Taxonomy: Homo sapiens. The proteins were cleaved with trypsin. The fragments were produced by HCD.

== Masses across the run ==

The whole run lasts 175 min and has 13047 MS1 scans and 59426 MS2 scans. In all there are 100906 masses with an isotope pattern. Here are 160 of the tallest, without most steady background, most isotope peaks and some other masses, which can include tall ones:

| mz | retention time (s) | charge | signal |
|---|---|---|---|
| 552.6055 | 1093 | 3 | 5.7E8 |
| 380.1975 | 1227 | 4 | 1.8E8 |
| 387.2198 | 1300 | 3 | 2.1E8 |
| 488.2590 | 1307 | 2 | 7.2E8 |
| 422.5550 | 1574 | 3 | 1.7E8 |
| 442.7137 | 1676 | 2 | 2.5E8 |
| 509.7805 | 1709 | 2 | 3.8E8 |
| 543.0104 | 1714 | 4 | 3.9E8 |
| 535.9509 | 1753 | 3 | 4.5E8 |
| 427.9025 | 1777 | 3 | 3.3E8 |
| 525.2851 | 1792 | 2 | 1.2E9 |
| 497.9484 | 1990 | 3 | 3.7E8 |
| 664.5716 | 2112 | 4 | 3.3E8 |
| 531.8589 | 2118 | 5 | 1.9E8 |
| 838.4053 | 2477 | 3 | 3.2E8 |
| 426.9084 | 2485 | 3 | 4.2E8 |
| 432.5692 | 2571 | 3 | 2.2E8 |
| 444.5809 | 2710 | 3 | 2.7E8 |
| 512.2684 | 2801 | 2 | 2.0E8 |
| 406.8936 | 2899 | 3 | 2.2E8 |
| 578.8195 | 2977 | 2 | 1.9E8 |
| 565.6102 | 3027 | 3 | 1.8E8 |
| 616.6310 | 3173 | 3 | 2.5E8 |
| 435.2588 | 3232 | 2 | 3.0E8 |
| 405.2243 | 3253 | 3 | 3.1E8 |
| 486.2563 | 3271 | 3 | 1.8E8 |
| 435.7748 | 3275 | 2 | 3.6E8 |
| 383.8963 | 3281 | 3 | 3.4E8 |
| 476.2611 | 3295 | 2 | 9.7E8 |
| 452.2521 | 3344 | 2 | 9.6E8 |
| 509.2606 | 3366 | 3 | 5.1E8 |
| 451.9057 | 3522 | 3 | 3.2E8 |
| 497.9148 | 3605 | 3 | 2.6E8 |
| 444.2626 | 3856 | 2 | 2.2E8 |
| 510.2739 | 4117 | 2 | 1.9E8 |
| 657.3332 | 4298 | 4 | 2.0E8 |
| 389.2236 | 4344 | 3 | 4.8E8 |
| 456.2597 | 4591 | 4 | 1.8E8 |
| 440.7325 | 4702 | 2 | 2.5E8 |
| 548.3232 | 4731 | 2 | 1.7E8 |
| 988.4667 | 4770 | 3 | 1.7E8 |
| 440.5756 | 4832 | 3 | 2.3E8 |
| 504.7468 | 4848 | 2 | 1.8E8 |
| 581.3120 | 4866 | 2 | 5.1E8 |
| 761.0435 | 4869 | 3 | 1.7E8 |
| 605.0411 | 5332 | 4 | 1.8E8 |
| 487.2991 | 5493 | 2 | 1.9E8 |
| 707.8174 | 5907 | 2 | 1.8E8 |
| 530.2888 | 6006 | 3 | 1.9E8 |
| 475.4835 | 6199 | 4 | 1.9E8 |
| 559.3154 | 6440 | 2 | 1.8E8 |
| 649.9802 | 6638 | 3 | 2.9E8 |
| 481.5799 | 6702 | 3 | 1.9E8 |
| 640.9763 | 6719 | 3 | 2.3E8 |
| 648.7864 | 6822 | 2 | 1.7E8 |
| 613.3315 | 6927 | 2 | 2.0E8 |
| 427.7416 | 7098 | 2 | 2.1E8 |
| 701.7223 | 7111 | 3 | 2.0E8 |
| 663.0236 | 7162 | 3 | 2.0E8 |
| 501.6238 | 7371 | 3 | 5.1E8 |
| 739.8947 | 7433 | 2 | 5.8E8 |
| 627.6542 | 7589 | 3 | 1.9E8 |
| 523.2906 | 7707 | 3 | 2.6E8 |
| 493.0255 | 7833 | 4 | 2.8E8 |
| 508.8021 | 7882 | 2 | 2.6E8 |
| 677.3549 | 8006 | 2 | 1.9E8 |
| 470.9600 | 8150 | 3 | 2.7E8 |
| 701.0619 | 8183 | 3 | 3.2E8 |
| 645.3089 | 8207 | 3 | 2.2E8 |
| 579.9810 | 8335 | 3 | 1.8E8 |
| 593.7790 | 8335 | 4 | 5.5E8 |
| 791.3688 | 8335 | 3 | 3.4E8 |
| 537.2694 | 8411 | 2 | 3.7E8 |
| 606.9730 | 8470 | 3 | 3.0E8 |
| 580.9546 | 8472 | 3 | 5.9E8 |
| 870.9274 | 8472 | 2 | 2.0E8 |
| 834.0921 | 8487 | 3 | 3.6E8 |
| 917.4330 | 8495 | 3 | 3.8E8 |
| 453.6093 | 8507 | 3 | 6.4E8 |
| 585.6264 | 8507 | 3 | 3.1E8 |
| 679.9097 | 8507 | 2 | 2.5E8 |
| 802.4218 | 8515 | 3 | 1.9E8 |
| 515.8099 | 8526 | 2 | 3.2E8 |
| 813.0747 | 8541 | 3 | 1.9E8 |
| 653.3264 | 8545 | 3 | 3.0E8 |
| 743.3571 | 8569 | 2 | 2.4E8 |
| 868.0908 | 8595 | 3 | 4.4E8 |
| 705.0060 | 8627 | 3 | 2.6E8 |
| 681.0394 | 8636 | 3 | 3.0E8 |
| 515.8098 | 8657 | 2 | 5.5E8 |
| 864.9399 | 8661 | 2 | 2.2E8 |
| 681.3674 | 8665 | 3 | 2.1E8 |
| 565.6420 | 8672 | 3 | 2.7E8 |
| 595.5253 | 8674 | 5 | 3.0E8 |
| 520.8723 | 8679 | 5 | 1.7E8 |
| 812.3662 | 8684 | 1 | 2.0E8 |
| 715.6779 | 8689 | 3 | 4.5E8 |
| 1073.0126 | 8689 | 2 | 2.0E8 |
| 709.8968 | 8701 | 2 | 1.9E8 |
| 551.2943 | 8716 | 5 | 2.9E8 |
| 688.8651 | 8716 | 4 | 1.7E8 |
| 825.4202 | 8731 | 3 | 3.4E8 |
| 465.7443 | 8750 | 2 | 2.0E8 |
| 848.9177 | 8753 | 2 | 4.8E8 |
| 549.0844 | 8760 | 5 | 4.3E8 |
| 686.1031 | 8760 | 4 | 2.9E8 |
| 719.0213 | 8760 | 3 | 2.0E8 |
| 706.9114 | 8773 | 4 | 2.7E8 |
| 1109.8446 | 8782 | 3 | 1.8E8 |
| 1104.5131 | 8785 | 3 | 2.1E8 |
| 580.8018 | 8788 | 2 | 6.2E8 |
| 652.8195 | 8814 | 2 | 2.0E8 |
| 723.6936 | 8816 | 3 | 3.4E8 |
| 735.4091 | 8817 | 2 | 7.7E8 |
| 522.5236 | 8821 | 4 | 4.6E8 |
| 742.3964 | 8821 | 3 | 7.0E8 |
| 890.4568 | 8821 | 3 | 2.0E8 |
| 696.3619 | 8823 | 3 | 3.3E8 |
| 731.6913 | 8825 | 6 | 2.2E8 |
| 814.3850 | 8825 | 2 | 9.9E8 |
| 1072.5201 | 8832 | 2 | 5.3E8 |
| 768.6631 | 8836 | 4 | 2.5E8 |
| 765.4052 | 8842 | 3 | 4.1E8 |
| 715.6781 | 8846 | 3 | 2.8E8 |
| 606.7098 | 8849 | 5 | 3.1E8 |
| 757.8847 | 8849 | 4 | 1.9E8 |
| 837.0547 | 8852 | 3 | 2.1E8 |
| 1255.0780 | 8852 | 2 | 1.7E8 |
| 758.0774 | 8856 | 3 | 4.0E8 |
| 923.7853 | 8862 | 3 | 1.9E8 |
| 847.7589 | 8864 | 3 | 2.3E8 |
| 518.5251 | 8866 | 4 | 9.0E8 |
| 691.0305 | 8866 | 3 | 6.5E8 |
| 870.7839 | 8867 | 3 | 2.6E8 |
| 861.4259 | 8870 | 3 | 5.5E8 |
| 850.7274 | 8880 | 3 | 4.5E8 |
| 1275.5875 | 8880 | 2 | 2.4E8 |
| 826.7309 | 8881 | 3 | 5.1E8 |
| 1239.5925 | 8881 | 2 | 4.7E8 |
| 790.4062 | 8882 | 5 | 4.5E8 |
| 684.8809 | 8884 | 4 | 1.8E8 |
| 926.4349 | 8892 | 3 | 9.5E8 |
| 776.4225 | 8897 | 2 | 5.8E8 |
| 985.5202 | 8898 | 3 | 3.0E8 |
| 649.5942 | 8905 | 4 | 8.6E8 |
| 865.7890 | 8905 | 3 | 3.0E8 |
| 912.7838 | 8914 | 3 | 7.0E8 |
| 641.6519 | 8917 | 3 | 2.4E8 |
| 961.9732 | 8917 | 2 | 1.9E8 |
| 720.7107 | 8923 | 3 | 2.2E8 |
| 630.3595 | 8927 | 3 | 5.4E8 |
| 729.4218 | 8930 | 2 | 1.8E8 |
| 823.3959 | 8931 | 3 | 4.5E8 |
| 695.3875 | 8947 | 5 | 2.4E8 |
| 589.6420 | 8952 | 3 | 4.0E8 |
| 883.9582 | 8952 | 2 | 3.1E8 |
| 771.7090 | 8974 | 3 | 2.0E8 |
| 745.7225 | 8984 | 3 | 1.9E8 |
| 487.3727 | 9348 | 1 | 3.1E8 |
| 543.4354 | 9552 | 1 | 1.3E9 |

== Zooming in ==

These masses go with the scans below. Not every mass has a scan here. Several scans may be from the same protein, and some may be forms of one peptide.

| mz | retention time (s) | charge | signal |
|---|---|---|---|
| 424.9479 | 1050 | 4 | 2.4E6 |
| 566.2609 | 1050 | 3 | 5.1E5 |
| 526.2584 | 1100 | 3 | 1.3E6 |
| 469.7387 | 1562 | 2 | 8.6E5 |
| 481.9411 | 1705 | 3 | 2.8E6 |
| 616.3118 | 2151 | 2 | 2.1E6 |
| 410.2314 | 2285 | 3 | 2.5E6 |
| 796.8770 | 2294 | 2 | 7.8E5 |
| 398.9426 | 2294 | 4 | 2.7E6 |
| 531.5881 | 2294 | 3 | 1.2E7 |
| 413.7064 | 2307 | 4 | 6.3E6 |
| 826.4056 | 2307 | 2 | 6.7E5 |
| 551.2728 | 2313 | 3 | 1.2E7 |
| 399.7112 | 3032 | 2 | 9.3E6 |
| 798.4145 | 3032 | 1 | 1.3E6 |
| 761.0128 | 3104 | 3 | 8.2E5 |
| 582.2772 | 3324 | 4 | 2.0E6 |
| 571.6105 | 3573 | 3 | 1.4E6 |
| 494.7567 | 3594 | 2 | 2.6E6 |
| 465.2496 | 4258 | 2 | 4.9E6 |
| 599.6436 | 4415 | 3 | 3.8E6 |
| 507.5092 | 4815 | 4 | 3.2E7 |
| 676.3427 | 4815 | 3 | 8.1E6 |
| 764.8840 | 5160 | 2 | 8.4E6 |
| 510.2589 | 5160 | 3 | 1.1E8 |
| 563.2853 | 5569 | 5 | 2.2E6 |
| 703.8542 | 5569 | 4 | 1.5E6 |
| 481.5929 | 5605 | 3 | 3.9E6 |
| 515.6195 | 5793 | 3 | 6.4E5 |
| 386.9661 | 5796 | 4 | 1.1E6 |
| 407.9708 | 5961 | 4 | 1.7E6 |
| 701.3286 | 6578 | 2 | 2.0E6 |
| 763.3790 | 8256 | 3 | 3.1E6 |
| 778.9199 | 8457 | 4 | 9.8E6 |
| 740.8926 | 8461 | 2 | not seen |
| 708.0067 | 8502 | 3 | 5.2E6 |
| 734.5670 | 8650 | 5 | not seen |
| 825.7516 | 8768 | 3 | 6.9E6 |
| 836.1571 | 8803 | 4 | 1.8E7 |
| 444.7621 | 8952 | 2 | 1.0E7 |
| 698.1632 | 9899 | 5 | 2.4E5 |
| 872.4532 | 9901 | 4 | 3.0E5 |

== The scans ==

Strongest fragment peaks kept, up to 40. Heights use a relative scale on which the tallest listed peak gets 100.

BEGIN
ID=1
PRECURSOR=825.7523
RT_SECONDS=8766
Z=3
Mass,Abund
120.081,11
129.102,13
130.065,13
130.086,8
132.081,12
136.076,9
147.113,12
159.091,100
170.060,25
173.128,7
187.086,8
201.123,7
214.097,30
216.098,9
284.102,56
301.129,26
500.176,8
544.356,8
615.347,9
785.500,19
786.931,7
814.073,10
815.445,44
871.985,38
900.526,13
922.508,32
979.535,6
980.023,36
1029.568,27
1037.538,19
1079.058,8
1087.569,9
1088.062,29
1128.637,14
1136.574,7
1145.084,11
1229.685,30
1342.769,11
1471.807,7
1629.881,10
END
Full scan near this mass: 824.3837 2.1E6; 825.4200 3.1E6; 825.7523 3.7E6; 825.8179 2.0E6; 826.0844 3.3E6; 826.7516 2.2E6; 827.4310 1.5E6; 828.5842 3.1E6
Proposed sequence: WNTDN[Deamidated]TLGTEITVEDQLARGLK
Match confidence: high
Interpreted peaks:
y1: 147.11
y5: 544.36
y7: 785.50
y8: 900.53
y9: 1029.57
y10: 1128.64
y11: 1229.69
y11 2+: 615.35
y12: 1342.77
y13: 1471.81
y14 2+: 786.93
y15: 1629.88
y15 2+: 815.45
y16 2+: 871.99
y17 2+: 922.51
y18 2+: 980.02
y19 2+: 1037.54
y20 2+: 1088.06
y21 2+: 1145.08
b2: 301.13
y1-H2O: 129.10
y1-NH3: 130.09
y20-H2O 2+: 1079.06
y21-NH3 2+: 1136.57
b2-NH3: 284.10
b4-NH3: 500.18
TV-CO internal: 173.13
TV internal: 201.12
NT internal: 216.10
immonium W: 159.09

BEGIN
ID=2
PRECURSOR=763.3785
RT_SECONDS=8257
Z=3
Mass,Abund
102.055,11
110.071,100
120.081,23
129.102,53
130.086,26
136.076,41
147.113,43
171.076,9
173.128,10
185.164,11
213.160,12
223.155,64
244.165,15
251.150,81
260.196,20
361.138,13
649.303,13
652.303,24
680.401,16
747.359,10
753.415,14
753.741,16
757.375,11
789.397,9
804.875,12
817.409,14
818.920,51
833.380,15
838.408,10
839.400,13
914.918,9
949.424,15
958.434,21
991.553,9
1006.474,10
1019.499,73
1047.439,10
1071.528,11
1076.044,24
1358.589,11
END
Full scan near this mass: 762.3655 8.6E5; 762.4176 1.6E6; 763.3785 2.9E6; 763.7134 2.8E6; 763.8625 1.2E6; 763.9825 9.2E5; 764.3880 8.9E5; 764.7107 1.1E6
Proposed sequence: HLSAQDYRYYPVDGYSLLK
Match confidence: high
Interpreted peaks:
y1: 147.11
y2: 260.20
y6: 680.40
y9: 991.55
y13 2+: 818.92
y17 2+: 1019.50
y18 2+: 1076.04
b2: 251.15
b6: 652.30
b10 2+: 649.30
b12 2+: 747.36
b13 2+: 804.88
b14 2+: 833.38
b15 2+: 914.92
b16 2+: 958.43
b18 2+: 1071.53
y1-H2O: 129.10
y1-NH3: 130.09
b16-H2O 2+: 949.42
a2: 223.16
parent-H2O 3+: 757.38
immonium H: 110.07
immonium Y: 136.08

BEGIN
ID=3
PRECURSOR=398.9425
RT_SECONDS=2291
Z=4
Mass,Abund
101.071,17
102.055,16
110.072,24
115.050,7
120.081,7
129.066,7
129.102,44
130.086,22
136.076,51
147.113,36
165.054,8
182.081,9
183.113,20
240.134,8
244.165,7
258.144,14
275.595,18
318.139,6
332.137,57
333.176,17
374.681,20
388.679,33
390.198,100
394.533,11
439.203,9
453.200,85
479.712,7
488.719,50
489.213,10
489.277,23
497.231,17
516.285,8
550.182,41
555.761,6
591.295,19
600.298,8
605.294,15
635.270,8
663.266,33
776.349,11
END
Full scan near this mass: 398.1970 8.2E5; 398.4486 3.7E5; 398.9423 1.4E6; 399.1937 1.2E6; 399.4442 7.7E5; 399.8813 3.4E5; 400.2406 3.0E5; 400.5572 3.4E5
Proposed sequence: HC[Carbamidomethyl]DHLIEAQVGGEK
Match confidence: high
Interpreted peaks:
y1: 147.11
y3: 333.18
y4: 390.20
b4: 550.18
b4 2+: 275.60
b5: 663.27
b5 2+: 332.14
b6: 776.35
b6 2+: 388.68
b7 2+: 453.20
b8 2+: 488.72
y1-H2O: 129.10
y1-NH3: 130.09
y2-H2O: 258.14
y6-NH3: 600.30
b8-H2O 2+: 479.71
a5: 635.27
GG internal: 115.05
immonium Q: 101.07
immonium E: 102.06
immonium H: 110.07

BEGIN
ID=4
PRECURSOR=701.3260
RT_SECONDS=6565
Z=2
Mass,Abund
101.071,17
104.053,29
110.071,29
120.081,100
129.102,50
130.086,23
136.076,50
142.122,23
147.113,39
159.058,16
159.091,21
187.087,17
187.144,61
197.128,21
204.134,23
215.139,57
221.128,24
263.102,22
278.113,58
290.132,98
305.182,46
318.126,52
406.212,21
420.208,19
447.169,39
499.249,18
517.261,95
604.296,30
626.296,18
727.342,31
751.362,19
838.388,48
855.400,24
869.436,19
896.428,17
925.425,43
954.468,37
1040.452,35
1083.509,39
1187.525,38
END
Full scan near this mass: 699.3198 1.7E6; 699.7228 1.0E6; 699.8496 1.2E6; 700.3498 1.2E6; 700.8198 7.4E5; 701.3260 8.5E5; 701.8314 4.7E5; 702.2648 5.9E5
Proposed sequence: LTFDSSFSPN[Deamidated]TGK
Match confidence: high
Interpreted peaks:
y1: 147.11
y2: 204.13
y3: 305.18
y4: 420.21
y5: 517.26
y6: 604.30
y7: 751.36
y8: 838.39
y9: 925.43
y10: 1040.45
y11: 1187.53
b2: 215.14
y1-H2O: 129.10
y1-NH3: 130.09
y5-H2O: 499.25
b2-H2O: 197.13
a2: 187.14
FD internal: 263.10
immonium F: 120.08

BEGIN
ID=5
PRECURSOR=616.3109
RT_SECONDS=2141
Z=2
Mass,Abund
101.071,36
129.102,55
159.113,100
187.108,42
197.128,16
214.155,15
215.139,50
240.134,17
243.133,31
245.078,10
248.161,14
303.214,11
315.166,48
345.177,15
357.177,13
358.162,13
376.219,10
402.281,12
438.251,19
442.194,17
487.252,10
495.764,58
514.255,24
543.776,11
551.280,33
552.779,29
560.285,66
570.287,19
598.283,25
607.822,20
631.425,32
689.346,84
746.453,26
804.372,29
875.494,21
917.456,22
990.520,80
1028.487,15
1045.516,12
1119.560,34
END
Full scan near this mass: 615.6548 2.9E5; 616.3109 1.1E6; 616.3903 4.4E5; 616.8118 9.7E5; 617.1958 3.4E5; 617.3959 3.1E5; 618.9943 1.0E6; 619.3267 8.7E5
Proposed sequence: SVQIDPSEQKT
Match confidence: high
Interpreted peaks:
y2: 248.16
y3: 376.22
y6: 689.35
y6 2+: 345.18
y7: 804.37
y8: 917.46
y9: 1045.52
b2: 187.11
b3: 315.17
y4-H2O: 487.25
y9-NH3: 1028.49
y9-H2O 2+: 514.26
a2: 159.11
QID internal: 357.18
PSEQ internal: 442.19
PSEQK internal: 570.29
immonium Q: 101.07

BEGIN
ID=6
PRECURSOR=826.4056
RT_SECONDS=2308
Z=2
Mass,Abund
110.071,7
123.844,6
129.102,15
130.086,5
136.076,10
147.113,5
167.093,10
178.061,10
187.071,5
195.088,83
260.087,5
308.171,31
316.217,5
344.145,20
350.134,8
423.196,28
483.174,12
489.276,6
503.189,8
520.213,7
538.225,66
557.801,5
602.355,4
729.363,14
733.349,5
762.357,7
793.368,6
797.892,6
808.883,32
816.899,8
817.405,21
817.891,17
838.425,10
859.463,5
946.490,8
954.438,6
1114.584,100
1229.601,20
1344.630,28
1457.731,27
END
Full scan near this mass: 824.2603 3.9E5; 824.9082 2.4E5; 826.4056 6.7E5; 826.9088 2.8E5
Proposed sequence: GHLDDPASQEIERGK
Match confidence: high
Interpreted peaks:
y1: 147.11
y4: 489.28
y5: 602.36
y7: 859.46
y8: 946.49
y10: 1114.58
y10 2+: 557.80
y11: 1229.60
y12: 1344.63
y13: 1457.73
y13 2+: 729.36
y14 2+: 797.89
b2: 195.09
b3: 308.17
b4: 423.20
b5: 538.23
y1-H2O: 129.10
y1-NH3: 130.09
b5-H2O: 520.21
a2: 167.09
parent-H2O 2+: 817.41
parent-NH3 2+: 817.89
LDD internal: 344.15
immonium H: 110.07

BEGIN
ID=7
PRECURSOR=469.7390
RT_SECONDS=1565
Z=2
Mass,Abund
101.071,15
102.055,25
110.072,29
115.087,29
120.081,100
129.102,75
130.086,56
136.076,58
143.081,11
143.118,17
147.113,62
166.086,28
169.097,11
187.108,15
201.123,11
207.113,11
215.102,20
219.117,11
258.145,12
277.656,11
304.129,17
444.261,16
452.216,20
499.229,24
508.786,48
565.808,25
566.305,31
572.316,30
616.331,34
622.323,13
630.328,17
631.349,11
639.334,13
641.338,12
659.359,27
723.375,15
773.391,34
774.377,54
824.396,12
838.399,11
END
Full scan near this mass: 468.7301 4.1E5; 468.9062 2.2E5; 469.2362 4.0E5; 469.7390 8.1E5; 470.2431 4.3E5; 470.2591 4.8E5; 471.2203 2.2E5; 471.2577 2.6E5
Proposed sequence: SRVTQSNF
Match confidence: high
Interpreted peaks:
y1: 166.09
b4: 444.26
b5: 572.32
b7: 773.39
b5-H2O 2+: 277.66
b6-H2O: 641.34
immonium Q: 101.07
immonium F: 120.08

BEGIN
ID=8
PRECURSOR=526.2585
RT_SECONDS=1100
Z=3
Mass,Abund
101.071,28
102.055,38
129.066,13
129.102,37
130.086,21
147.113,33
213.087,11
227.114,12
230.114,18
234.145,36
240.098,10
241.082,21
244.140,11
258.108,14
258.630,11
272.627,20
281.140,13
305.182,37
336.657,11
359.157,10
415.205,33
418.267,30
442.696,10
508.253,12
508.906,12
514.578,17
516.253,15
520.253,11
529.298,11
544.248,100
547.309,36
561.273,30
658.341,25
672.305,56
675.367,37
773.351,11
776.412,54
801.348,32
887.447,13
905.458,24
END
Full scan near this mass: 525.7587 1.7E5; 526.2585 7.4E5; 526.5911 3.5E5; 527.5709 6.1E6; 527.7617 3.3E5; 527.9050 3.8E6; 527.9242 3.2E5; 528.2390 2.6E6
Proposed sequence: SRGGGEQETQELASK
Match confidence: high
Interpreted peaks:
y1: 147.11
y2: 234.15
y3: 305.18
y4: 418.27
y5: 547.31
y6: 675.37
y7: 776.41
y8: 905.46
b2: 244.14
b5: 415.21
b6: 544.25
b6 2+: 272.63
b7: 672.31
b7 2+: 336.66
b8: 801.35
y1-H2O: 129.10
y1-NH3: 130.09
y5-H2O: 529.30
y6-NH3: 658.34
y8-H2O: 887.45
y9-H2O 2+: 508.25
b2-NH3: 227.11
b9-H2O 2+: 442.70
a6: 516.25
a8: 773.35
parent-H2O 3+: 520.25
TQ internal: 230.11
EQ-H2O internal: 240.10
EQ internal: 258.11
QET internal: 359.16
immonium Q: 101.07
immonium E: 102.06

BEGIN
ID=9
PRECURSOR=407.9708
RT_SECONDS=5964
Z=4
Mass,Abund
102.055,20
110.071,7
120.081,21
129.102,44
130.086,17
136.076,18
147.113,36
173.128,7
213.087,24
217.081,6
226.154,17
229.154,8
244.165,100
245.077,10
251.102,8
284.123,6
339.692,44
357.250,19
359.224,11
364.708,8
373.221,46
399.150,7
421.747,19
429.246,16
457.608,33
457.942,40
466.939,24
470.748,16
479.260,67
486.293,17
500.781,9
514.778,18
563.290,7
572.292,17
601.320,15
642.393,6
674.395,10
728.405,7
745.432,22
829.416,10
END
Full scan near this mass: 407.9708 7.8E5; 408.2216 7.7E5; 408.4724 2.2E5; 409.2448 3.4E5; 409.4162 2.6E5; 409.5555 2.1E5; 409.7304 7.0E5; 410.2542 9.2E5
Proposed sequence: KFRLEAPDADELPK
Match confidence: high
Interpreted peaks:
y1: 147.11
y2: 244.17
y3: 357.25
y4: 486.29
y5: 601.32
b5: 674.40
b6: 745.43
b6 2+: 373.22
b7 2+: 421.75
b8 2+: 479.26
b9 2+: 514.78
b10 2+: 572.29
y1-H2O: 129.10
y1-NH3: 130.09
y2-H2O: 226.15
b6-NH3: 728.41
b6-NH3 2+: 364.71
b8-NH3 2+: 470.75
b10-H2O 2+: 563.29
PD internal: 213.09
DE-CO internal: 217.08
DE internal: 245.08
APD internal: 284.12
PDAD internal: 399.15
immonium E: 102.06
immonium F: 120.08

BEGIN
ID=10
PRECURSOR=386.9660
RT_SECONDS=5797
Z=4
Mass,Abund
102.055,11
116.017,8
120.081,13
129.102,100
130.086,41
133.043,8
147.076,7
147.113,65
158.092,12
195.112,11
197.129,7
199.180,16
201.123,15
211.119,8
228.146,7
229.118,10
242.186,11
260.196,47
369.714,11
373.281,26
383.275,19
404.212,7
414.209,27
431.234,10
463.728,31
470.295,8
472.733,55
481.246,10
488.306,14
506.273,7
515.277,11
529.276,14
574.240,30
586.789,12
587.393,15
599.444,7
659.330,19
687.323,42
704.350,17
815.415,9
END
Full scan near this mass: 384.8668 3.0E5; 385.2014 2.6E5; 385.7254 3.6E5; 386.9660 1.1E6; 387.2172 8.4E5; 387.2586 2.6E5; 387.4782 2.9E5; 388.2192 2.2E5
Proposed sequence: ARADC[Carbamidomethyl]IKEIDLLK
Match confidence: high
Interpreted peaks:
y1: 147.11
y2: 260.20
y3: 373.28
y4: 488.31
b2: 228.15
b4: 414.21
b5: 574.24
b6: 687.32
b7: 815.42
b8 2+: 472.73
b9 2+: 529.28
b10 2+: 586.79
y1-H2O: 129.10
y1-NH3: 130.09
y2-H2O: 242.19
y4-H2O: 470.30
b2-NH3: 211.12
b8-H2O 2+: 463.73
a6: 659.33
ID-CO internal: 201.12
ID internal: 229.12
immonium E: 102.06
immonium C(cam): 133.04

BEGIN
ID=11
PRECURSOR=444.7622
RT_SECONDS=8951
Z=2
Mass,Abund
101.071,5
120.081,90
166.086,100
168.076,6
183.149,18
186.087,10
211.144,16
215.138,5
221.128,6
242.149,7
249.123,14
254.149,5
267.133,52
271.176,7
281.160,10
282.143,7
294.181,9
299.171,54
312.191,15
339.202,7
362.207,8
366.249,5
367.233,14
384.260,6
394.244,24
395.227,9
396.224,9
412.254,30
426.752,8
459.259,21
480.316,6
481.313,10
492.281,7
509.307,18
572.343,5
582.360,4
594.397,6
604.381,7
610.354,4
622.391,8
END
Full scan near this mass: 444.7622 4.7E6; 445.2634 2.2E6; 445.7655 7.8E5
Proposed sequence: QGLLPLTF
Match confidence: high
Interpreted peaks:
y1: 166.09
y2: 267.13
b2: 186.09
b3: 299.17
b4: 412.25
b5: 509.31
b6: 622.39
y2-H2O: 249.12
y3-H2O: 362.21
y4-H2O: 459.26
y5-H2O: 572.34
b2-H2O: 168.08
b3-H2O: 281.16
b3-NH3: 282.14
b4-H2O: 394.24
b4-NH3: 395.23
b5-NH3: 492.28
b6-H2O: 604.38
a1: 101.07
a3: 271.18
a4: 384.26
a5: 481.31
a6: 594.40
LP-CO internal: 183.15
LP internal: 211.14
LT internal: 215.14
PLT-H2O internal: 294.18
PLT internal: 312.19
immonium F: 120.08

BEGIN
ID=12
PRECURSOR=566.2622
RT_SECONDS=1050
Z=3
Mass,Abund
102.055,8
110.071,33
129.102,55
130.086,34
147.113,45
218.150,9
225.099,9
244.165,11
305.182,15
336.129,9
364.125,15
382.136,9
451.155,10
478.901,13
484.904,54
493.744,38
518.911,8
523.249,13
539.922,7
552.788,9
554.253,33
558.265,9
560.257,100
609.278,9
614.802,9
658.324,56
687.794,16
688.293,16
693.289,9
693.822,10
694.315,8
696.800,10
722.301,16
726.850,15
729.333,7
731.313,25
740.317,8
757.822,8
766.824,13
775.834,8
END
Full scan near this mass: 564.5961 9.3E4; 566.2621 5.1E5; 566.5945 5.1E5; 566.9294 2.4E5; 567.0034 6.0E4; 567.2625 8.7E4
Proposed sequence: EDHSLEHRC[Carbamidomethyl]VESAK
Match confidence: high
Interpreted peaks:
y1: 147.11
y2: 218.15
y3: 305.18
y8 2+: 493.74
y9 2+: 558.27
y10 2+: 614.80
y11 2+: 658.32
y12 2+: 726.85
y12 3+: 484.90
y13 3+: 523.25
b3: 382.14
b11 2+: 696.80
b12 2+: 740.32
b13 2+: 775.83
y1-H2O: 129.10
y1-NH3: 130.09
b3-H2O: 364.13
b4-H2O: 451.16
b6-H2O: 693.29
b11-H2O 2+: 687.79
b11-NH3 2+: 688.29
b12-H2O 2+: 731.31
b13-H2O 2+: 766.82
a1: 102.06
parent-H2O 3+: 560.26
HS internal: 225.10
immonium H: 110.07

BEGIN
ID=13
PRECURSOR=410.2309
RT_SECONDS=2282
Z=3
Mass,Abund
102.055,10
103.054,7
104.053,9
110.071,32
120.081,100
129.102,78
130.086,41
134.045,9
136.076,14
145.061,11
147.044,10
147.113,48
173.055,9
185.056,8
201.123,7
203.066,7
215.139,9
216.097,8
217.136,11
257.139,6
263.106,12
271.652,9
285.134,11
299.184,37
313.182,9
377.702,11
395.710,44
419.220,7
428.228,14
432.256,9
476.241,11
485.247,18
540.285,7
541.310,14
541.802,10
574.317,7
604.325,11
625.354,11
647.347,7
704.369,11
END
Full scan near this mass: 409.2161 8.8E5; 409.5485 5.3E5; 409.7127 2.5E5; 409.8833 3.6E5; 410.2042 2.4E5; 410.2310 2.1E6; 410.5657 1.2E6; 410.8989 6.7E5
Proposed sequence: FARIHETNLK
Match confidence: high
Interpreted peaks:
y1: 147.11
y5: 604.33
y9 2+: 541.31
b5: 625.35
b5 2+: 313.18
b6 2+: 377.70
b7 2+: 428.23
b8 2+: 485.25
y1-H2O: 129.10
y1-NH3: 130.09
b7-H2O 2+: 419.22
b8-H2O 2+: 476.24
TN internal: 216.10
immonium E: 102.06
immonium H: 110.07
immonium F: 120.08

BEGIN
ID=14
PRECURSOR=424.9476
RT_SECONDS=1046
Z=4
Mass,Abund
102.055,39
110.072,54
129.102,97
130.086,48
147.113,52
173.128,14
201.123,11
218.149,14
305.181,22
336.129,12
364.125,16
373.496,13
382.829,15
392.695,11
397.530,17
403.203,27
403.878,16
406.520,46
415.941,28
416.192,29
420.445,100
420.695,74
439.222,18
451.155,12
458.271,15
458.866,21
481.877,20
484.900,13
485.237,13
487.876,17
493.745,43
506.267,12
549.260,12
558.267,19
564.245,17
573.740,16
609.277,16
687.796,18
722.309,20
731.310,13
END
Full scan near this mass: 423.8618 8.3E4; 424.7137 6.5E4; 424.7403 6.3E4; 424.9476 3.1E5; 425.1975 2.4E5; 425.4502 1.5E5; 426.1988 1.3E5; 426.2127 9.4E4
Same neutral mass as scan 12, at another charge and at about the same time. The peaks in common include that scan's y1, y2, y3, y8 2+, y9 2+ and y12 3+.
Proposed sequence: EDHSLEHRC[Carbamidomethyl]VESAK
Match confidence: high
Interpreted peaks:
y1: 147.11
y2: 218.15
y3: 305.18
y8 2+: 493.75
y9 2+: 558.27
y11 3+: 439.22
y12 3+: 484.90
y1-H2O: 129.10
y1-NH3: 130.09
y2-NH3: 201.12
y8-NH3 2+: 485.24
y9-H2O 2+: 549.26
b3-H2O: 364.13
b4-H2O: 451.16
b5-H2O: 564.25
b9-H2O 2+: 573.74
b11-H2O 2+: 687.80
b12-H2O 2+: 731.31
a1: 102.06
parent-H2O 4+: 420.45
parent-NH3 4+: 420.70
immonium H: 110.07

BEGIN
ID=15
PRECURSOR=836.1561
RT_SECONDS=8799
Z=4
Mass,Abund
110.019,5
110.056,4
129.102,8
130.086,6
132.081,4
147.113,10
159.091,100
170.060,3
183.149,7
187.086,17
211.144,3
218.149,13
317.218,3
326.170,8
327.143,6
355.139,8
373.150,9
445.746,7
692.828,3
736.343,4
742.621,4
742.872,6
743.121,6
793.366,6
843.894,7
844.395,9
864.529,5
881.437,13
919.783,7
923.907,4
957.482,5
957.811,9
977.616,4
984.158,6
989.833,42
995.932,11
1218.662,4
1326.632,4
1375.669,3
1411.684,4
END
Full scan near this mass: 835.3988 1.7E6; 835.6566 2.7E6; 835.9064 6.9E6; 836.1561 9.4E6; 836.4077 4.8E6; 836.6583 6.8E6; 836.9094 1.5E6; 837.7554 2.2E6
Proposed sequence: EGWPLDIRVGLIGSC[Carbamidomethyl]TNSSYEDMGRSAAVAK selected as M+2
Match confidence: fairly high
Interpreted peaks:
y1: 147.11
y2: 218.15
y3: 317.22
y9 2+: 445.75
y13 2+: 692.83
y14 2+: 736.34
y15 2+: 793.37
y16 2+: 843.89
y17 2+: 923.91
y19 2+: 995.93
y25 3+: 881.44
y26 3+: 919.78
y27 3+: 957.48
y28 3+: 989.83
y28 4+: 742.62
b3: 373.15
y1-H2O: 129.10
y1-NH3: 130.09
b3-H2O: 355.14
b11-H2O: 1218.66
PL-CO internal: 183.15
PL internal: 211.14
PLD internal: 326.17
immonium W: 159.09
y28 4+ isotope: 742.87
y28 4+ 2nd isotope: 743.12
y16 2+ isotope: 844.40
y27 3+ isotope: 957.81

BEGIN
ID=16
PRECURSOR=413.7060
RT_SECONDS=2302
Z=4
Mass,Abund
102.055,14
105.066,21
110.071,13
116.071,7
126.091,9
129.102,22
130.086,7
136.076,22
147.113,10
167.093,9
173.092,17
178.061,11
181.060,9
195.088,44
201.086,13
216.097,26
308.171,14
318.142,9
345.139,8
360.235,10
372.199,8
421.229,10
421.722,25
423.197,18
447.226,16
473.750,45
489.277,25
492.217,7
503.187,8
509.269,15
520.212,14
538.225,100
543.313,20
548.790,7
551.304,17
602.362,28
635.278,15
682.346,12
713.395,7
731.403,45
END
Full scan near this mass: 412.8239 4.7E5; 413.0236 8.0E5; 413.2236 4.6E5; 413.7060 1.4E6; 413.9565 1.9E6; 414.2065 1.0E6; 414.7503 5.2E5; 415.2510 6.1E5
Same neutral mass as scan 6, at another charge and at about the same time. The peaks in common include scan 6's b2, b3, b4, b5, y1, y4 and y5.
Proposed sequence: GHLDDPASQEIERGK
Match confidence: high
Interpreted peaks:
y1: 147.11
y3: 360.24
y4: 489.28
y5: 602.36
y6: 731.40
y8 2+: 473.75
y9 2+: 509.27
y10 3+: 372.20
b2: 195.09
b3: 308.17
b4: 423.20
b5: 538.23
b6: 635.28
b6 2+: 318.14
y1-H2O: 129.10
y1-NH3: 130.09
y6-H2O: 713.40
y7-H2O 2+: 421.23
y7-NH3 2+: 421.72
y10-H2O 2+: 548.79
b5-H2O: 520.21
a2: 167.09
SQ internal: 216.10
SQE internal: 345.14
immonium E: 102.06
immonium H: 110.07

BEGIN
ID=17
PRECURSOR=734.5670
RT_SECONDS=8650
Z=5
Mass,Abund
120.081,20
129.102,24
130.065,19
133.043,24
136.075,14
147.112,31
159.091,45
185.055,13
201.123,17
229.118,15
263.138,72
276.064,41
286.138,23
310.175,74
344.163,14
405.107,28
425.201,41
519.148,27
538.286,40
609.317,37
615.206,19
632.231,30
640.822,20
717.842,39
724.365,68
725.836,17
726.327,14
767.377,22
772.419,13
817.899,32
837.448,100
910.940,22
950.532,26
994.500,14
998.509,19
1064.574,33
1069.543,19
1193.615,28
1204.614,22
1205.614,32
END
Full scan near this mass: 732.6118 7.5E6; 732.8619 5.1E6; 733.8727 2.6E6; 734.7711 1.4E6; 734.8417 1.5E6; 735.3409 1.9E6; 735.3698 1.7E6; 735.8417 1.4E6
Proposed sequence: SSLVHLLC[Carbamidomethyl]QNQVLGNPSWTVGC[Carbamidomethyl]SVDVRVHDYK selected as M+1
Match confidence: fairly high
Interpreted peaks:
y1: 147.11
y2: 310.18
y3: 425.20
y10 2+: 609.32
y12 2+: 717.84
y13 2+: 767.38
y14 2+: 817.90
y15 2+: 910.94
b11 2+: 640.82
y1-H2O: 129.10
immonium C(cam): 133.04
immonium Y: 136.08
immonium W: 159.09

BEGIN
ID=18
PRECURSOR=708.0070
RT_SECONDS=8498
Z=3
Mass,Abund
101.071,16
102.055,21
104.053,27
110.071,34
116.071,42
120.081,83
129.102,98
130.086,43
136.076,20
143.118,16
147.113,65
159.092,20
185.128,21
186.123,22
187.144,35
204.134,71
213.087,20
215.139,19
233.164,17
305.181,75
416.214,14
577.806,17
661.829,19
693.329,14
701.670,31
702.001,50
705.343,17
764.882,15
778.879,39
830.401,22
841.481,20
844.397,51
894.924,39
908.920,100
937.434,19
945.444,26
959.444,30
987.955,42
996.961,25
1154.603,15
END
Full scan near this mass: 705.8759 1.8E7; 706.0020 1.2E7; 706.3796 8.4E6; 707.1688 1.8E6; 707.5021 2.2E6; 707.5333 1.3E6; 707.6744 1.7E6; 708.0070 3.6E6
Proposed sequence: REYTTIC[Carbamidomethyl]RLESFMETGK selected as M+1
Match confidence: fairly high
Interpreted peaks:
y1: 147.11
y2: 204.13
y3: 305.18
b10 2+: 661.83
b11 2+: 705.34
b12 2+: 778.88
b13 2+: 844.40
b14 2+: 908.92
b15 2+: 959.44
b16 2+: 987.96
y1-H2O: 129.10
y1-NH3: 130.09
y2-H2O: 186.12
y4-H2O: 416.21
parent-H2O 3+: 701.67
parent-NH3 3+: 702.00
TI-CO internal: 187.14
TI internal: 215.14
immonium E: 102.06
immonium M: 104.05
immonium F: 120.08
immonium Y: 136.08

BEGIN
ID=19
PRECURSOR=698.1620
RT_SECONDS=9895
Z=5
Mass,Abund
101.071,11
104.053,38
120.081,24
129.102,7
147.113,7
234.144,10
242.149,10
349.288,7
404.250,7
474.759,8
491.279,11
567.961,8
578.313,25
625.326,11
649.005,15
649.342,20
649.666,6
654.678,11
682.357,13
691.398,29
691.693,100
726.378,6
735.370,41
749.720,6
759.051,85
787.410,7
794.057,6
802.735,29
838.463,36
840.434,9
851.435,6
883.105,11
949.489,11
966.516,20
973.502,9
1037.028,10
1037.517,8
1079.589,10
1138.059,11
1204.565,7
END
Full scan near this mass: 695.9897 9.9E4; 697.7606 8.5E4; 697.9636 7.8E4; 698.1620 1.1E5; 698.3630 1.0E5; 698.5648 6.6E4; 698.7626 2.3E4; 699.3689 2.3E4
Proposed sequence: SYLRLRPDRVAMQDATAQMAMLQFISSGLSK selected as M+2
Match confidence: fairly high
Interpreted peaks:
y1: 147.11
y2: 234.14
y4: 404.25
y5: 491.28
y6: 578.31
y7: 691.40
y8: 838.46
y9: 966.52
y10: 1079.59
b14 2+: 851.44
b14 3+: 567.96
b16 3+: 625.33
b17 3+: 649.01
b18 2+: 1037.03
b18 3+: 691.69
b19 3+: 735.37
b20 2+: 1138.06
b20 3+: 759.05
b21 3+: 802.74
b22 3+: 840.43
b23 3+: 883.11
y1-H2O: 129.10
y9-NH3: 949.49
y9-H2O 2+: 474.76
LQ internal: 242.15
immonium Q: 101.07
immonium M: 104.05
immonium F: 120.08
b17 3+ isotope: 649.34

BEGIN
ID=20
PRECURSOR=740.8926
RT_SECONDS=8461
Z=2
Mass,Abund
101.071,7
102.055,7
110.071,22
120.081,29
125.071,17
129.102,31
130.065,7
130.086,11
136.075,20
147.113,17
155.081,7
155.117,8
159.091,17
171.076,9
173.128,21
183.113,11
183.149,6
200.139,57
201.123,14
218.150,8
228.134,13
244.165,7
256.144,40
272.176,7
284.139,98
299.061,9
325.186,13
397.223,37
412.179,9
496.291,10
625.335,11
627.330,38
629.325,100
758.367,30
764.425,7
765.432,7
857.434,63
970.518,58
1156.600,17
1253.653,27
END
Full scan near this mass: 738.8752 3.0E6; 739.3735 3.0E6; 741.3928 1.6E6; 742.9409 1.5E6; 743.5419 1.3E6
Proposed sequence: NLPWIVEPGQEAK
Match confidence: high
Interpreted peaks:
y1: 147.11
y2: 218.15
y6: 629.33
y7: 758.37
y8: 857.43
y9: 970.52
y10: 1156.60
y11: 1253.65
y11 2+: 627.33
b2: 228.13
b3: 325.19
y1-H2O: 129.10
y1-NH3: 130.09
y2-NH3: 201.12
a2: 200.14
PG internal: 155.08
PW-CO internal: 256.14
PW internal: 284.14
LPW internal: 397.22
EPGQ internal: 412.18
PWIV internal: 496.29
PWIVE internal: 625.34
immonium Q: 101.07
immonium E: 102.06
immonium W: 159.09

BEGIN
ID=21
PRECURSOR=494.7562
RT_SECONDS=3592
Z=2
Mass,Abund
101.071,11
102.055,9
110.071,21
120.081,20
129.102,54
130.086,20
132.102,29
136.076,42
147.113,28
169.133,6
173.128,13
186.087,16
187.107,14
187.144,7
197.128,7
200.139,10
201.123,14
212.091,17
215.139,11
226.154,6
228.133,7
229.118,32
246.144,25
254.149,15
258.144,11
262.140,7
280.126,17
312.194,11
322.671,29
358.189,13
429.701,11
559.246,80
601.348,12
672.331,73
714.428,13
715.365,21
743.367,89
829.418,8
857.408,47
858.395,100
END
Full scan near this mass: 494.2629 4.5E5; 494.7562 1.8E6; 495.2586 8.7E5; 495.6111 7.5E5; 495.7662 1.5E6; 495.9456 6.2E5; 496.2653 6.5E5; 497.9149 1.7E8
Proposed sequence: TGREDIANL
Match confidence: high
Interpreted peaks:
y1: 132.10
y2: 246.14
b5: 559.25
b5 2+: 280.13
b6: 672.33
b7: 743.37
b8: 857.41
y2-H2O: 228.13
y2-NH3: 229.12
a8: 829.42
AN internal: 186.09
immonium E: 102.06

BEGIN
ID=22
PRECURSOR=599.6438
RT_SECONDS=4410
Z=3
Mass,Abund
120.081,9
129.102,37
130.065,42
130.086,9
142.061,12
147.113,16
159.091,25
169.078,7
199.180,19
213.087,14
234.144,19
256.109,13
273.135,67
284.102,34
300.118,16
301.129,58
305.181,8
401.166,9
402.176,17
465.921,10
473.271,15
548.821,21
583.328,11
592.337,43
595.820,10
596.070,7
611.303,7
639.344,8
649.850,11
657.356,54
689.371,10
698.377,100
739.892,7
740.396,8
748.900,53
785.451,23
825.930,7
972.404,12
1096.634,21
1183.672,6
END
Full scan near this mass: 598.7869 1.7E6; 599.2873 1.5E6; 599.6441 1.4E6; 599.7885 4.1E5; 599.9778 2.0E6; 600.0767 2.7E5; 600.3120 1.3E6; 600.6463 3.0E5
Proposed sequence: NWTPDSPTIKPSPAASK
Match confidence: high
Interpreted peaks:
y1: 147.11
y2: 234.14
y3: 305.18
y5: 473.27
y7: 657.36
y8: 785.45
y11: 1096.63
y11 2+: 548.82
y12: 1183.67
y12 2+: 592.34
y13 2+: 649.85
y14 2+: 698.38
y14 3+: 465.92
y15 2+: 748.90
b2: 301.13
b3: 402.18
y1-H2O: 129.10
y1-NH3: 130.09
y7-H2O: 639.34
y12-H2O 2+: 583.33
y14-H2O 2+: 689.37
y15-H2O 2+: 739.89
b2-NH3: 284.10
a2: 273.14
PD internal: 213.09
PDS internal: 300.12
TPDS internal: 401.17
PDSPTI internal: 611.30
immonium W: 159.09
y15-H2O 2+ isotope: 740.40

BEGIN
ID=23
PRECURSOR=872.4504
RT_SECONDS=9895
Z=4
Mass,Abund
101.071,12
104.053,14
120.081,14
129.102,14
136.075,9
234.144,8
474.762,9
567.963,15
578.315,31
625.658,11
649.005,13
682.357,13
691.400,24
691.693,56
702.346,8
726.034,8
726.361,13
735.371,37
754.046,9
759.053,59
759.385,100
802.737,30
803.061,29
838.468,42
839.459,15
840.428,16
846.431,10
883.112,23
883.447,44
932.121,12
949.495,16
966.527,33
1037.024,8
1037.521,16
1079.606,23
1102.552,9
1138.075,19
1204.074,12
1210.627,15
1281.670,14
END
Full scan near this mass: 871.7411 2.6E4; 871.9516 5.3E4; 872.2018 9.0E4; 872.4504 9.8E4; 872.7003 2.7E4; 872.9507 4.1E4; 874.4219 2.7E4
Proposed sequence: SYLRLRPDRVAMQDATAQMAMLQFISSGLSK selected as M+2
Match confidence: fairly high
Interpreted peaks:
y2: 234.14
y6: 578.32
y7: 691.40
y8: 838.47
y9: 966.53
y10: 1079.61
y11: 1210.63
y12: 1281.67
b14 3+: 567.96
b17 3+: 649.01
b18 2+: 1037.02
b18 3+: 691.69
b19 2+: 1102.55
b19 3+: 735.37
b20 2+: 1138.08
b20 3+: 759.05
b21 3+: 802.74
b22 3+: 840.43
b23 3+: 883.11
b24 3+: 932.12
y1-H2O: 129.10
y9-NH3: 949.50
y9-H2O 2+: 474.76
y17-H2O 2+: 883.45
immonium Q: 101.07
immonium M: 104.05
immonium F: 120.08
immonium Y: 136.08
b20 3+ isotope: 759.39
b18 2+ isotope: 1037.52

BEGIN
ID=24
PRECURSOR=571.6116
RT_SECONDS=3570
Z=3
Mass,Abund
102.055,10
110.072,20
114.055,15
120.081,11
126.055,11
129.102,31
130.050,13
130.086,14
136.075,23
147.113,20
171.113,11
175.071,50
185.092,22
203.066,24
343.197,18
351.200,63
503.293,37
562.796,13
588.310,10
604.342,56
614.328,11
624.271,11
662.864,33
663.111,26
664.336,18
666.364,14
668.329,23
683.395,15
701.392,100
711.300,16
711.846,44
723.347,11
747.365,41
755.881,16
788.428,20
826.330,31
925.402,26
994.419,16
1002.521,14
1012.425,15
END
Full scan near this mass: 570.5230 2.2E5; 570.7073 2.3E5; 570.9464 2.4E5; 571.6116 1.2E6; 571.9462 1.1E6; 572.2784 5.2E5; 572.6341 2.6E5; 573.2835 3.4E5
Proposed sequence: DSSGQHVDVSPTSQRL
Match confidence: fairly high
Interpreted peaks:
y4: 503.29
y5: 604.34
y6: 701.39
y6 2+: 351.20
y7: 788.43
y9: 1002.52
y14 2+: 755.88
b2: 203.07
b7: 711.30
b8: 826.33
b9: 925.40
b10: 1012.43
y14-NH3 2+: 747.37
b10-H2O: 994.42
a2: 175.07
SP internal: 185.09
immonium H: 110.07

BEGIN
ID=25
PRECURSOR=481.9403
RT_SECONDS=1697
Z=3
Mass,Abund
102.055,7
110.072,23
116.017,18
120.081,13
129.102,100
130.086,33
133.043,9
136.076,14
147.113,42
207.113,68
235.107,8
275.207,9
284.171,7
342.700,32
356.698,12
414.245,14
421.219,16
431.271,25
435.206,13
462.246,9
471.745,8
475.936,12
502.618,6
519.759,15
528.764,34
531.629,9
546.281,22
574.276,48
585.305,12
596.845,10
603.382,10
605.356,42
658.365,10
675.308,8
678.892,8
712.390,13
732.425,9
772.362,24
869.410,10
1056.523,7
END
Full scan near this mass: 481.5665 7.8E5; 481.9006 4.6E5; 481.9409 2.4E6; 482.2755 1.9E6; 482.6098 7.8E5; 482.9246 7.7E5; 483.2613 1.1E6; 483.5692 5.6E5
Proposed sequence: SFARIHETNLKK
Match confidence: high
Interpreted peaks:
y1: 147.11
y2: 275.21
y5: 603.38
y6: 732.43
y10 2+: 605.36
y11 2+: 678.89
b2: 235.11
b4: 462.25
b6: 712.39
b6 2+: 356.70
b7 2+: 421.22
b8 2+: 471.75
b9: 1056.52
b9 2+: 528.76
b10 2+: 585.31
y1-H2O: 129.10
y1-NH3: 130.09
y10-NH3 2+: 596.85
b9-H2O 2+: 519.76
a2: 207.11
parent-H2O 3+: 475.94
immonium E: 102.06
immonium H: 110.07
immonium F: 120.08

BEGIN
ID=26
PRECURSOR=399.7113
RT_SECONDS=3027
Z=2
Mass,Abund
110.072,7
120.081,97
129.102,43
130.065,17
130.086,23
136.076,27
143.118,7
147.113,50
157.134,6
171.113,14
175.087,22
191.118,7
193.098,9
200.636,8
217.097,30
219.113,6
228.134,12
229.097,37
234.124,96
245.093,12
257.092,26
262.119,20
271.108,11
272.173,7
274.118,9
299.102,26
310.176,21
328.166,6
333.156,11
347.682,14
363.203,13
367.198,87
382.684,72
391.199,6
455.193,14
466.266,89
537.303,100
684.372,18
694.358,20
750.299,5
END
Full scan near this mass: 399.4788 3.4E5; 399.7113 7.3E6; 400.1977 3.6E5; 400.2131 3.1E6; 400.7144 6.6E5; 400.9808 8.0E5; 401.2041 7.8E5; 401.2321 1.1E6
Proposed sequence: NFAVGYK
Match confidence: high
Interpreted peaks:
y1: 147.11
y2: 310.18
y3: 367.20
y4: 466.27
y5: 537.30
y6: 684.37
b2: 262.12
b3: 333.16
y1-H2O: 129.10
y1-NH3: 130.09
b2-NH3: 245.09
a2: 234.12
parent-NH3 2+: 391.20
AV-CO internal: 143.12
AV internal: 171.11
FA-CO internal: 191.12
FA internal: 219.11
AVG internal: 228.13
immonium F: 120.08
immonium Y: 136.08

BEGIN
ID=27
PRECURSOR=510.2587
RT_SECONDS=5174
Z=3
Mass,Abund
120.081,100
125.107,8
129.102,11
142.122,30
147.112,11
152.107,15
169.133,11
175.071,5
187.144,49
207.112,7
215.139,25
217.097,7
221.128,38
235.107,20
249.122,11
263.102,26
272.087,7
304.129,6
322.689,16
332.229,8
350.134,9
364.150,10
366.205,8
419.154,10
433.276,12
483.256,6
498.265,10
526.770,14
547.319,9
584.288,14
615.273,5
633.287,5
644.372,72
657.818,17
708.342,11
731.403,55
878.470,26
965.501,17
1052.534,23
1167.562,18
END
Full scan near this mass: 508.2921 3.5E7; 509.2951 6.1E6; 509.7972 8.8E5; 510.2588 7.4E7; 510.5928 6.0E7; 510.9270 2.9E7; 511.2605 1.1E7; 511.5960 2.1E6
Compared with scan 4, the neutral mass is about 127.12 Da heavier. Recurring here: that scan's b2 and y1. Moved by the same mass: scan 4's y4 to 547.32 (y5 here), y5 to 644.37 (y6 here), y6 to 731.40 (y7 here), y7 to 878.47 (y8 here), y8 to 965.50 (y9 here).
Proposed sequence: LTFDSSFSPNTGKK
Match confidence: high
Interpreted peaks:
y1: 147.11
y3: 332.23
y4: 433.28
y5: 547.32
y6: 644.37
y6 2+: 322.69
y7: 731.40
y7 2+: 366.21
y8: 878.47
y9: 965.50
y9 2+: 483.26
y10: 1052.53
y10 2+: 526.77
y11: 1167.56
y11 2+: 584.29
y12 2+: 657.82
y13 2+: 708.34
b2: 215.14
y1-H2O: 129.10
b6-H2O: 633.29
a2: 187.14
SS internal: 175.07
SF-CO internal: 207.11
SF-H2O internal: 217.10
TF-CO internal: 221.13
SF internal: 235.11
TF internal: 249.12
FD internal: 263.10
FDS internal: 350.13
TFD internal: 364.15
PNTGK internal: 498.27
immonium F: 120.08

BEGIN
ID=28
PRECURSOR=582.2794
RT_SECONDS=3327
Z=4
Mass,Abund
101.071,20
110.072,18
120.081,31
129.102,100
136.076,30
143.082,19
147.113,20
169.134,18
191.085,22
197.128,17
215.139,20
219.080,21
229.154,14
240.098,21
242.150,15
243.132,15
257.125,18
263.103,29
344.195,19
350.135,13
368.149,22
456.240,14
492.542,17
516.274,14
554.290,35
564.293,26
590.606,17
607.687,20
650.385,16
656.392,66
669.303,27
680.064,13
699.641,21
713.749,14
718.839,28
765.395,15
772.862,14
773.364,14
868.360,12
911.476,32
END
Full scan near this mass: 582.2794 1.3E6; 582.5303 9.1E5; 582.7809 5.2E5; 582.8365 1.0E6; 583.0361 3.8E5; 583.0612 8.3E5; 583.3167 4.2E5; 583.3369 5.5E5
Proposed sequence: YKPVC[Carbamidomethyl]NQVEC[Carbamidomethyl]HPYFNRSK
Match confidence: low
Interpreted peaks:
y1: 147.11
y7: 911.48
y7 2+: 456.24
y10 2+: 669.30
y11 2+: 718.84
y1-H2O: 129.10
immonium Q: 101.07
immonium H: 110.07
immonium F: 120.08
immonium Y: 136.08

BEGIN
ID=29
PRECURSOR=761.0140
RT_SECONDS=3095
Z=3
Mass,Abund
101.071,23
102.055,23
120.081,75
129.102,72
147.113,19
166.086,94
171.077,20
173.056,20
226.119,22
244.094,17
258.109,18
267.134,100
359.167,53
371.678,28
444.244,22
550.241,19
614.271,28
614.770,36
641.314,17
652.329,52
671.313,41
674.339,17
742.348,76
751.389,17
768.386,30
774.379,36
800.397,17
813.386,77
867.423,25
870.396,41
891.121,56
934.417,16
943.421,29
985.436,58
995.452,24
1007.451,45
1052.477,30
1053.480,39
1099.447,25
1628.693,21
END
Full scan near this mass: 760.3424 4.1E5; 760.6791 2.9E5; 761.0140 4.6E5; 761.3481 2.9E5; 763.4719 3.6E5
Proposed sequence: no peptide assigned

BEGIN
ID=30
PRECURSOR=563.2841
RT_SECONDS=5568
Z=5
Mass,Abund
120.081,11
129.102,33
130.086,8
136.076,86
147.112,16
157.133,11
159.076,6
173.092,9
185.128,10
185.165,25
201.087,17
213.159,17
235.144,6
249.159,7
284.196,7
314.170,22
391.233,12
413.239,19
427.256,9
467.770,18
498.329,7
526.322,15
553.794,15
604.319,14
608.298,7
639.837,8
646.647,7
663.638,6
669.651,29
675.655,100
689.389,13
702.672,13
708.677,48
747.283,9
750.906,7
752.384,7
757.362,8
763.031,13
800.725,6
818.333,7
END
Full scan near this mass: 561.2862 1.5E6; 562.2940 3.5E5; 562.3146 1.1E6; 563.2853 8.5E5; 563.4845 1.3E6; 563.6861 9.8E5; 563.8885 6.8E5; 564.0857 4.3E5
Proposed sequence: VLAELYVSDREGSDATGDGTKEKPFK
Match confidence: high
Interpreted peaks:
y1: 147.11
y3: 391.23
y8 2+: 467.77
y10 2+: 553.79
y11 2+: 604.32
y12 2+: 639.84
y17 3+: 608.30
y18 3+: 646.65
y19 3+: 675.66
y20 3+: 708.68
y21 3+: 763.03
y22 3+: 800.73
b2: 213.16
b3: 284.20
b4: 413.24
b5: 526.32
b6: 689.39
y1-H2O: 129.10
y1-NH3: 130.09
a2: 185.17
a5: 498.33
LA-CO internal: 157.13
TG internal: 159.08
AT internal: 173.09
LA internal: 185.13
AE internal: 201.09
LAE internal: 314.17
LAEL internal: 427.26
immonium F: 120.08
immonium Y: 136.08

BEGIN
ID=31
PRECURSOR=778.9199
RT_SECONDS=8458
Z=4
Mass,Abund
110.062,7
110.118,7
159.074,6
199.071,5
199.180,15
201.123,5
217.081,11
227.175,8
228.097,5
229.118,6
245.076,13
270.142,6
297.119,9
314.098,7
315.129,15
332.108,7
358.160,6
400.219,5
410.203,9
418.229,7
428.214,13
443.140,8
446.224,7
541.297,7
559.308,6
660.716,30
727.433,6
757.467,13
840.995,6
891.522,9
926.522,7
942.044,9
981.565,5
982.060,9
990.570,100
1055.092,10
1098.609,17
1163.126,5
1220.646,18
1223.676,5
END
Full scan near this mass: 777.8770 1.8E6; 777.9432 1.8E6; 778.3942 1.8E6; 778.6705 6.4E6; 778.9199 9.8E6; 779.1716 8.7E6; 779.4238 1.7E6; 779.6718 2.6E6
Proposed sequence: ASSSILIDESEPTTNIQIRLADGGRLVQK selected as M+1
Match confidence: fairly high
Interpreted peaks:
y7: 757.47
y13 2+: 727.43
y15 2+: 841.00
y16 2+: 891.52
y17 2+: 942.04
y18 2+: 990.57
y18 3+: 660.72
y19 2+: 1055.09
y20 2+: 1098.61
y21 2+: 1163.13
y22 2+: 1220.65
b2: 159.07
b5: 446.22
b6: 559.31
y18-H2O 2+: 981.57
y18-NH3 2+: 982.06
b3-H2O: 228.10
b4-H2O: 315.13
b5-H2O: 428.21
b6-H2O: 541.30
a5: 418.23
ES-H2O internal: 199.07
IL-CO internal: 199.18
SI internal: 201.12
ES internal: 217.08
IL internal: 227.18
ID internal: 229.12
DE internal: 245.08
DES-H2O internal: 314.10
DES internal: 332.11
IDE internal: 358.16

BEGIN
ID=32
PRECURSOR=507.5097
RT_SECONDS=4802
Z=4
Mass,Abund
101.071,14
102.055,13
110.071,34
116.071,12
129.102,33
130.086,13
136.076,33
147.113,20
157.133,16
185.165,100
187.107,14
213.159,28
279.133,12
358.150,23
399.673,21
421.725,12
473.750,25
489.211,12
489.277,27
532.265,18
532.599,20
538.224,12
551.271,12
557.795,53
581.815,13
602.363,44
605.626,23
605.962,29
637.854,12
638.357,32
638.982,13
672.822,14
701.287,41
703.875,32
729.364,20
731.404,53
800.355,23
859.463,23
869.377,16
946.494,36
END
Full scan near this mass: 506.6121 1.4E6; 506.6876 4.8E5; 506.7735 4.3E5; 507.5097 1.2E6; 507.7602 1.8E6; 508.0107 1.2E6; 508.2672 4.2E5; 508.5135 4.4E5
Against scan 6, the neutral mass is about 375.21 Da heavier. Recurring here: scan 6's y1, y4, y5, y7, y8, y10 2+ and y13 2+.
Proposed sequence: IVYGHLDDPASQEIERGK
Match confidence: high
Interpreted peaks:
y1: 147.11
y4: 489.28
y5: 602.36
y6: 731.40
y7: 859.46
y8: 946.49
y8 2+: 473.75
y10 2+: 557.80
y12 2+: 672.82
y13 2+: 729.36
y14 3+: 532.27
y15 3+: 551.27
y16 3+: 605.63
b2: 213.16
y1-H2O: 129.10
y1-NH3: 130.09
y2-NH3: 187.11
y7-NH3 2+: 421.73
a2: 185.17
YGH internal: 358.15
immonium Q: 101.07
immonium E: 102.06
immonium H: 110.07
immonium Y: 136.08
y14 3+ isotope: 532.60
y16 3+ isotope: 605.96

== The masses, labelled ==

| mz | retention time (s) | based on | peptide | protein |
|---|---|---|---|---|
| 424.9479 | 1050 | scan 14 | EDHSLEHRC[Carbamidomethyl]VESAK | GABARAPL2 |
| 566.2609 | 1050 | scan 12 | EDHSLEHRC[Carbamidomethyl]VESAK | GABARAPL2 |
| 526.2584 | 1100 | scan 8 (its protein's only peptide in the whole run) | SRGGGEQETQELASK | PURB (rests on one peptide) |
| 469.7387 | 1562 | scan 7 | SRVTQSNF | VDAC1 |
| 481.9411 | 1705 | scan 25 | SFARIHETNLKK | ACO2 |
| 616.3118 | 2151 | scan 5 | SVQIDPSEQKT | ANKS1B (or a close relative) |
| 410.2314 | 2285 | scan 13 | FARIHETNLK | ACO2 |
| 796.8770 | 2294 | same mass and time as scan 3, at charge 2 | HC[Carbamidomethyl]DHLIEAQVGGEK | ACO2 |
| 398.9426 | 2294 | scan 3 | HC[Carbamidomethyl]DHLIEAQVGGEK | ACO2 |
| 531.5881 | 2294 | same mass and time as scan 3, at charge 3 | HC[Carbamidomethyl]DHLIEAQVGGEK | ACO2 |
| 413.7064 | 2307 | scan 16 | GHLDDPASQEIERGK | ACO2 |
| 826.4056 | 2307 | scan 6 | GHLDDPASQEIERGK | ACO2 |
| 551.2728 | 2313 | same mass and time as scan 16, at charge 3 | GHLDDPASQEIERGK | ACO2 |
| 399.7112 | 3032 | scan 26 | NFAVGYK | VDAC1 |
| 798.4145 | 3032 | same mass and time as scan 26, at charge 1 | NFAVGYK | VDAC1 |
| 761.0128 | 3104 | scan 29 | not assigned | - |
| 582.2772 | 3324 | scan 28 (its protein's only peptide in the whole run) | YKPVC[Carbamidomethyl]NQVEC[Carbamidomethyl]HPYFNRSK (uncertain) | AKR1C3, if the peptide is right (rests on one peptide) |
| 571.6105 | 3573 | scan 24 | DSSGQHVDVSPTSQRL | ACO2 |
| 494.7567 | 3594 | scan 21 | TGREDIANL | ACO2 |
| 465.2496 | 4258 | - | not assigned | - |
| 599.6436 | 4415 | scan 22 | NWTPDSPTIKPSPAASK | PRDX3 |
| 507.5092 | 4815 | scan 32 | IVYGHLDDPASQEIERGK | ACO2 |
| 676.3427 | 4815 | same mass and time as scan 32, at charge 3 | IVYGHLDDPASQEIERGK | ACO2 |
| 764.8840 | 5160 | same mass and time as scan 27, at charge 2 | LTFDSSFSPNTGKK | VDAC1 |
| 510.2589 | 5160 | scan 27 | LTFDSSFSPNTGKK | VDAC1 |
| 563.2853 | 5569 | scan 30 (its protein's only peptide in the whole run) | VLAELYVSDREGSDATGDGTKEKPFK | NARS1 (rests on one peptide) |
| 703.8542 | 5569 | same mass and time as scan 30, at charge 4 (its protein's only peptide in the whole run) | VLAELYVSDREGSDATGDGTKEKPFK | NARS1 (rests on one peptide) |
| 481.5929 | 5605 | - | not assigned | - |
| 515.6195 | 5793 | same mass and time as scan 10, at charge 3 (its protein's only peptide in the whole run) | ARADC[Carbamidomethyl]IKEIDLLK | NEK7 (rests on one peptide) |
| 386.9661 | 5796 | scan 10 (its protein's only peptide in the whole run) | ARADC[Carbamidomethyl]IKEIDLLK | NEK7 (rests on one peptide) |
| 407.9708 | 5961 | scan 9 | KFRLEAPDADELPK | ACO2 |
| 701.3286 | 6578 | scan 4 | LTFDSSFSPN[Deamidated]TGK | VDAC1 |
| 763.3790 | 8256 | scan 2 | HLSAQDYRYYPVDGYSLLK | ANKS1B (or a close relative) |
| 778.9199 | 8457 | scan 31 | ASSSILIDESEPTTNIQIRLADGGRLVQK selected as M+1 | NSFL1C |
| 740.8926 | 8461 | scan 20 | NLPWIVEPGQEAK | ANKS1B (or a close relative) |
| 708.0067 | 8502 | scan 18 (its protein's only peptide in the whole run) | REYTTIC[Carbamidomethyl]RLESFMETGK selected as M+1 | PRKRA (rests on one peptide) |
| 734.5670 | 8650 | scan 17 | SSLVHLLC[Carbamidomethyl]QNQVLGNPSWTVGC[Carbamidomethyl]SVDVRVHDYK selected as M+1 | RABL3 |
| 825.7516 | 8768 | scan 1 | WNTDN[Deamidated]TLGTEITVEDQLARGLK | VDAC1 |
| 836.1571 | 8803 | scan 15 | EGWPLDIRVGLIGSC[Carbamidomethyl]TNSSYEDMGRSAAVAK selected as M+2 | ACO2 |
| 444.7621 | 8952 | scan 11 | QGLLPLTF | ACO2 |
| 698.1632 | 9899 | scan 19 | SYLRLRPDRVAMQDATAQMAMLQFISSGLSK selected as M+2 | ACO2 |
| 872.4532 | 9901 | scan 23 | SYLRLRPDRVAMQDATAQMAMLQFISSGLSK selected as M+2 | ACO2 |

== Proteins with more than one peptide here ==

- Scans 1, 4, 7, 26 and 27: 5 peptides of Non-selective voltage-gated ion channel VDAC1 (VDAC1, P21796). These scans cover residues 75-110 and 162-174 of its 283 residues.
- Scans 2, 5 and 20: 3 peptides of Isoform 2 of Ankyrin repeat and sterile alpha motif domain-containing protein 1B (ANKS1B, Q7Z6G8-2). These scans cover residues 6-24, 389-399 and 402-414 of its 426 residues. Each could also come from a close relative.
- Scans 3, 6, 9, 11, 13, 15, 16, 19, 21, 23, 24, 25 and 32: 11 peptides of Aconitate hydratase, mitochondrial (ACO2, Q99798). These scans cover residues 69-117, 125-138, 310-318, 371-401, 521-534, 550-565 and 690-709 of its 780 residues.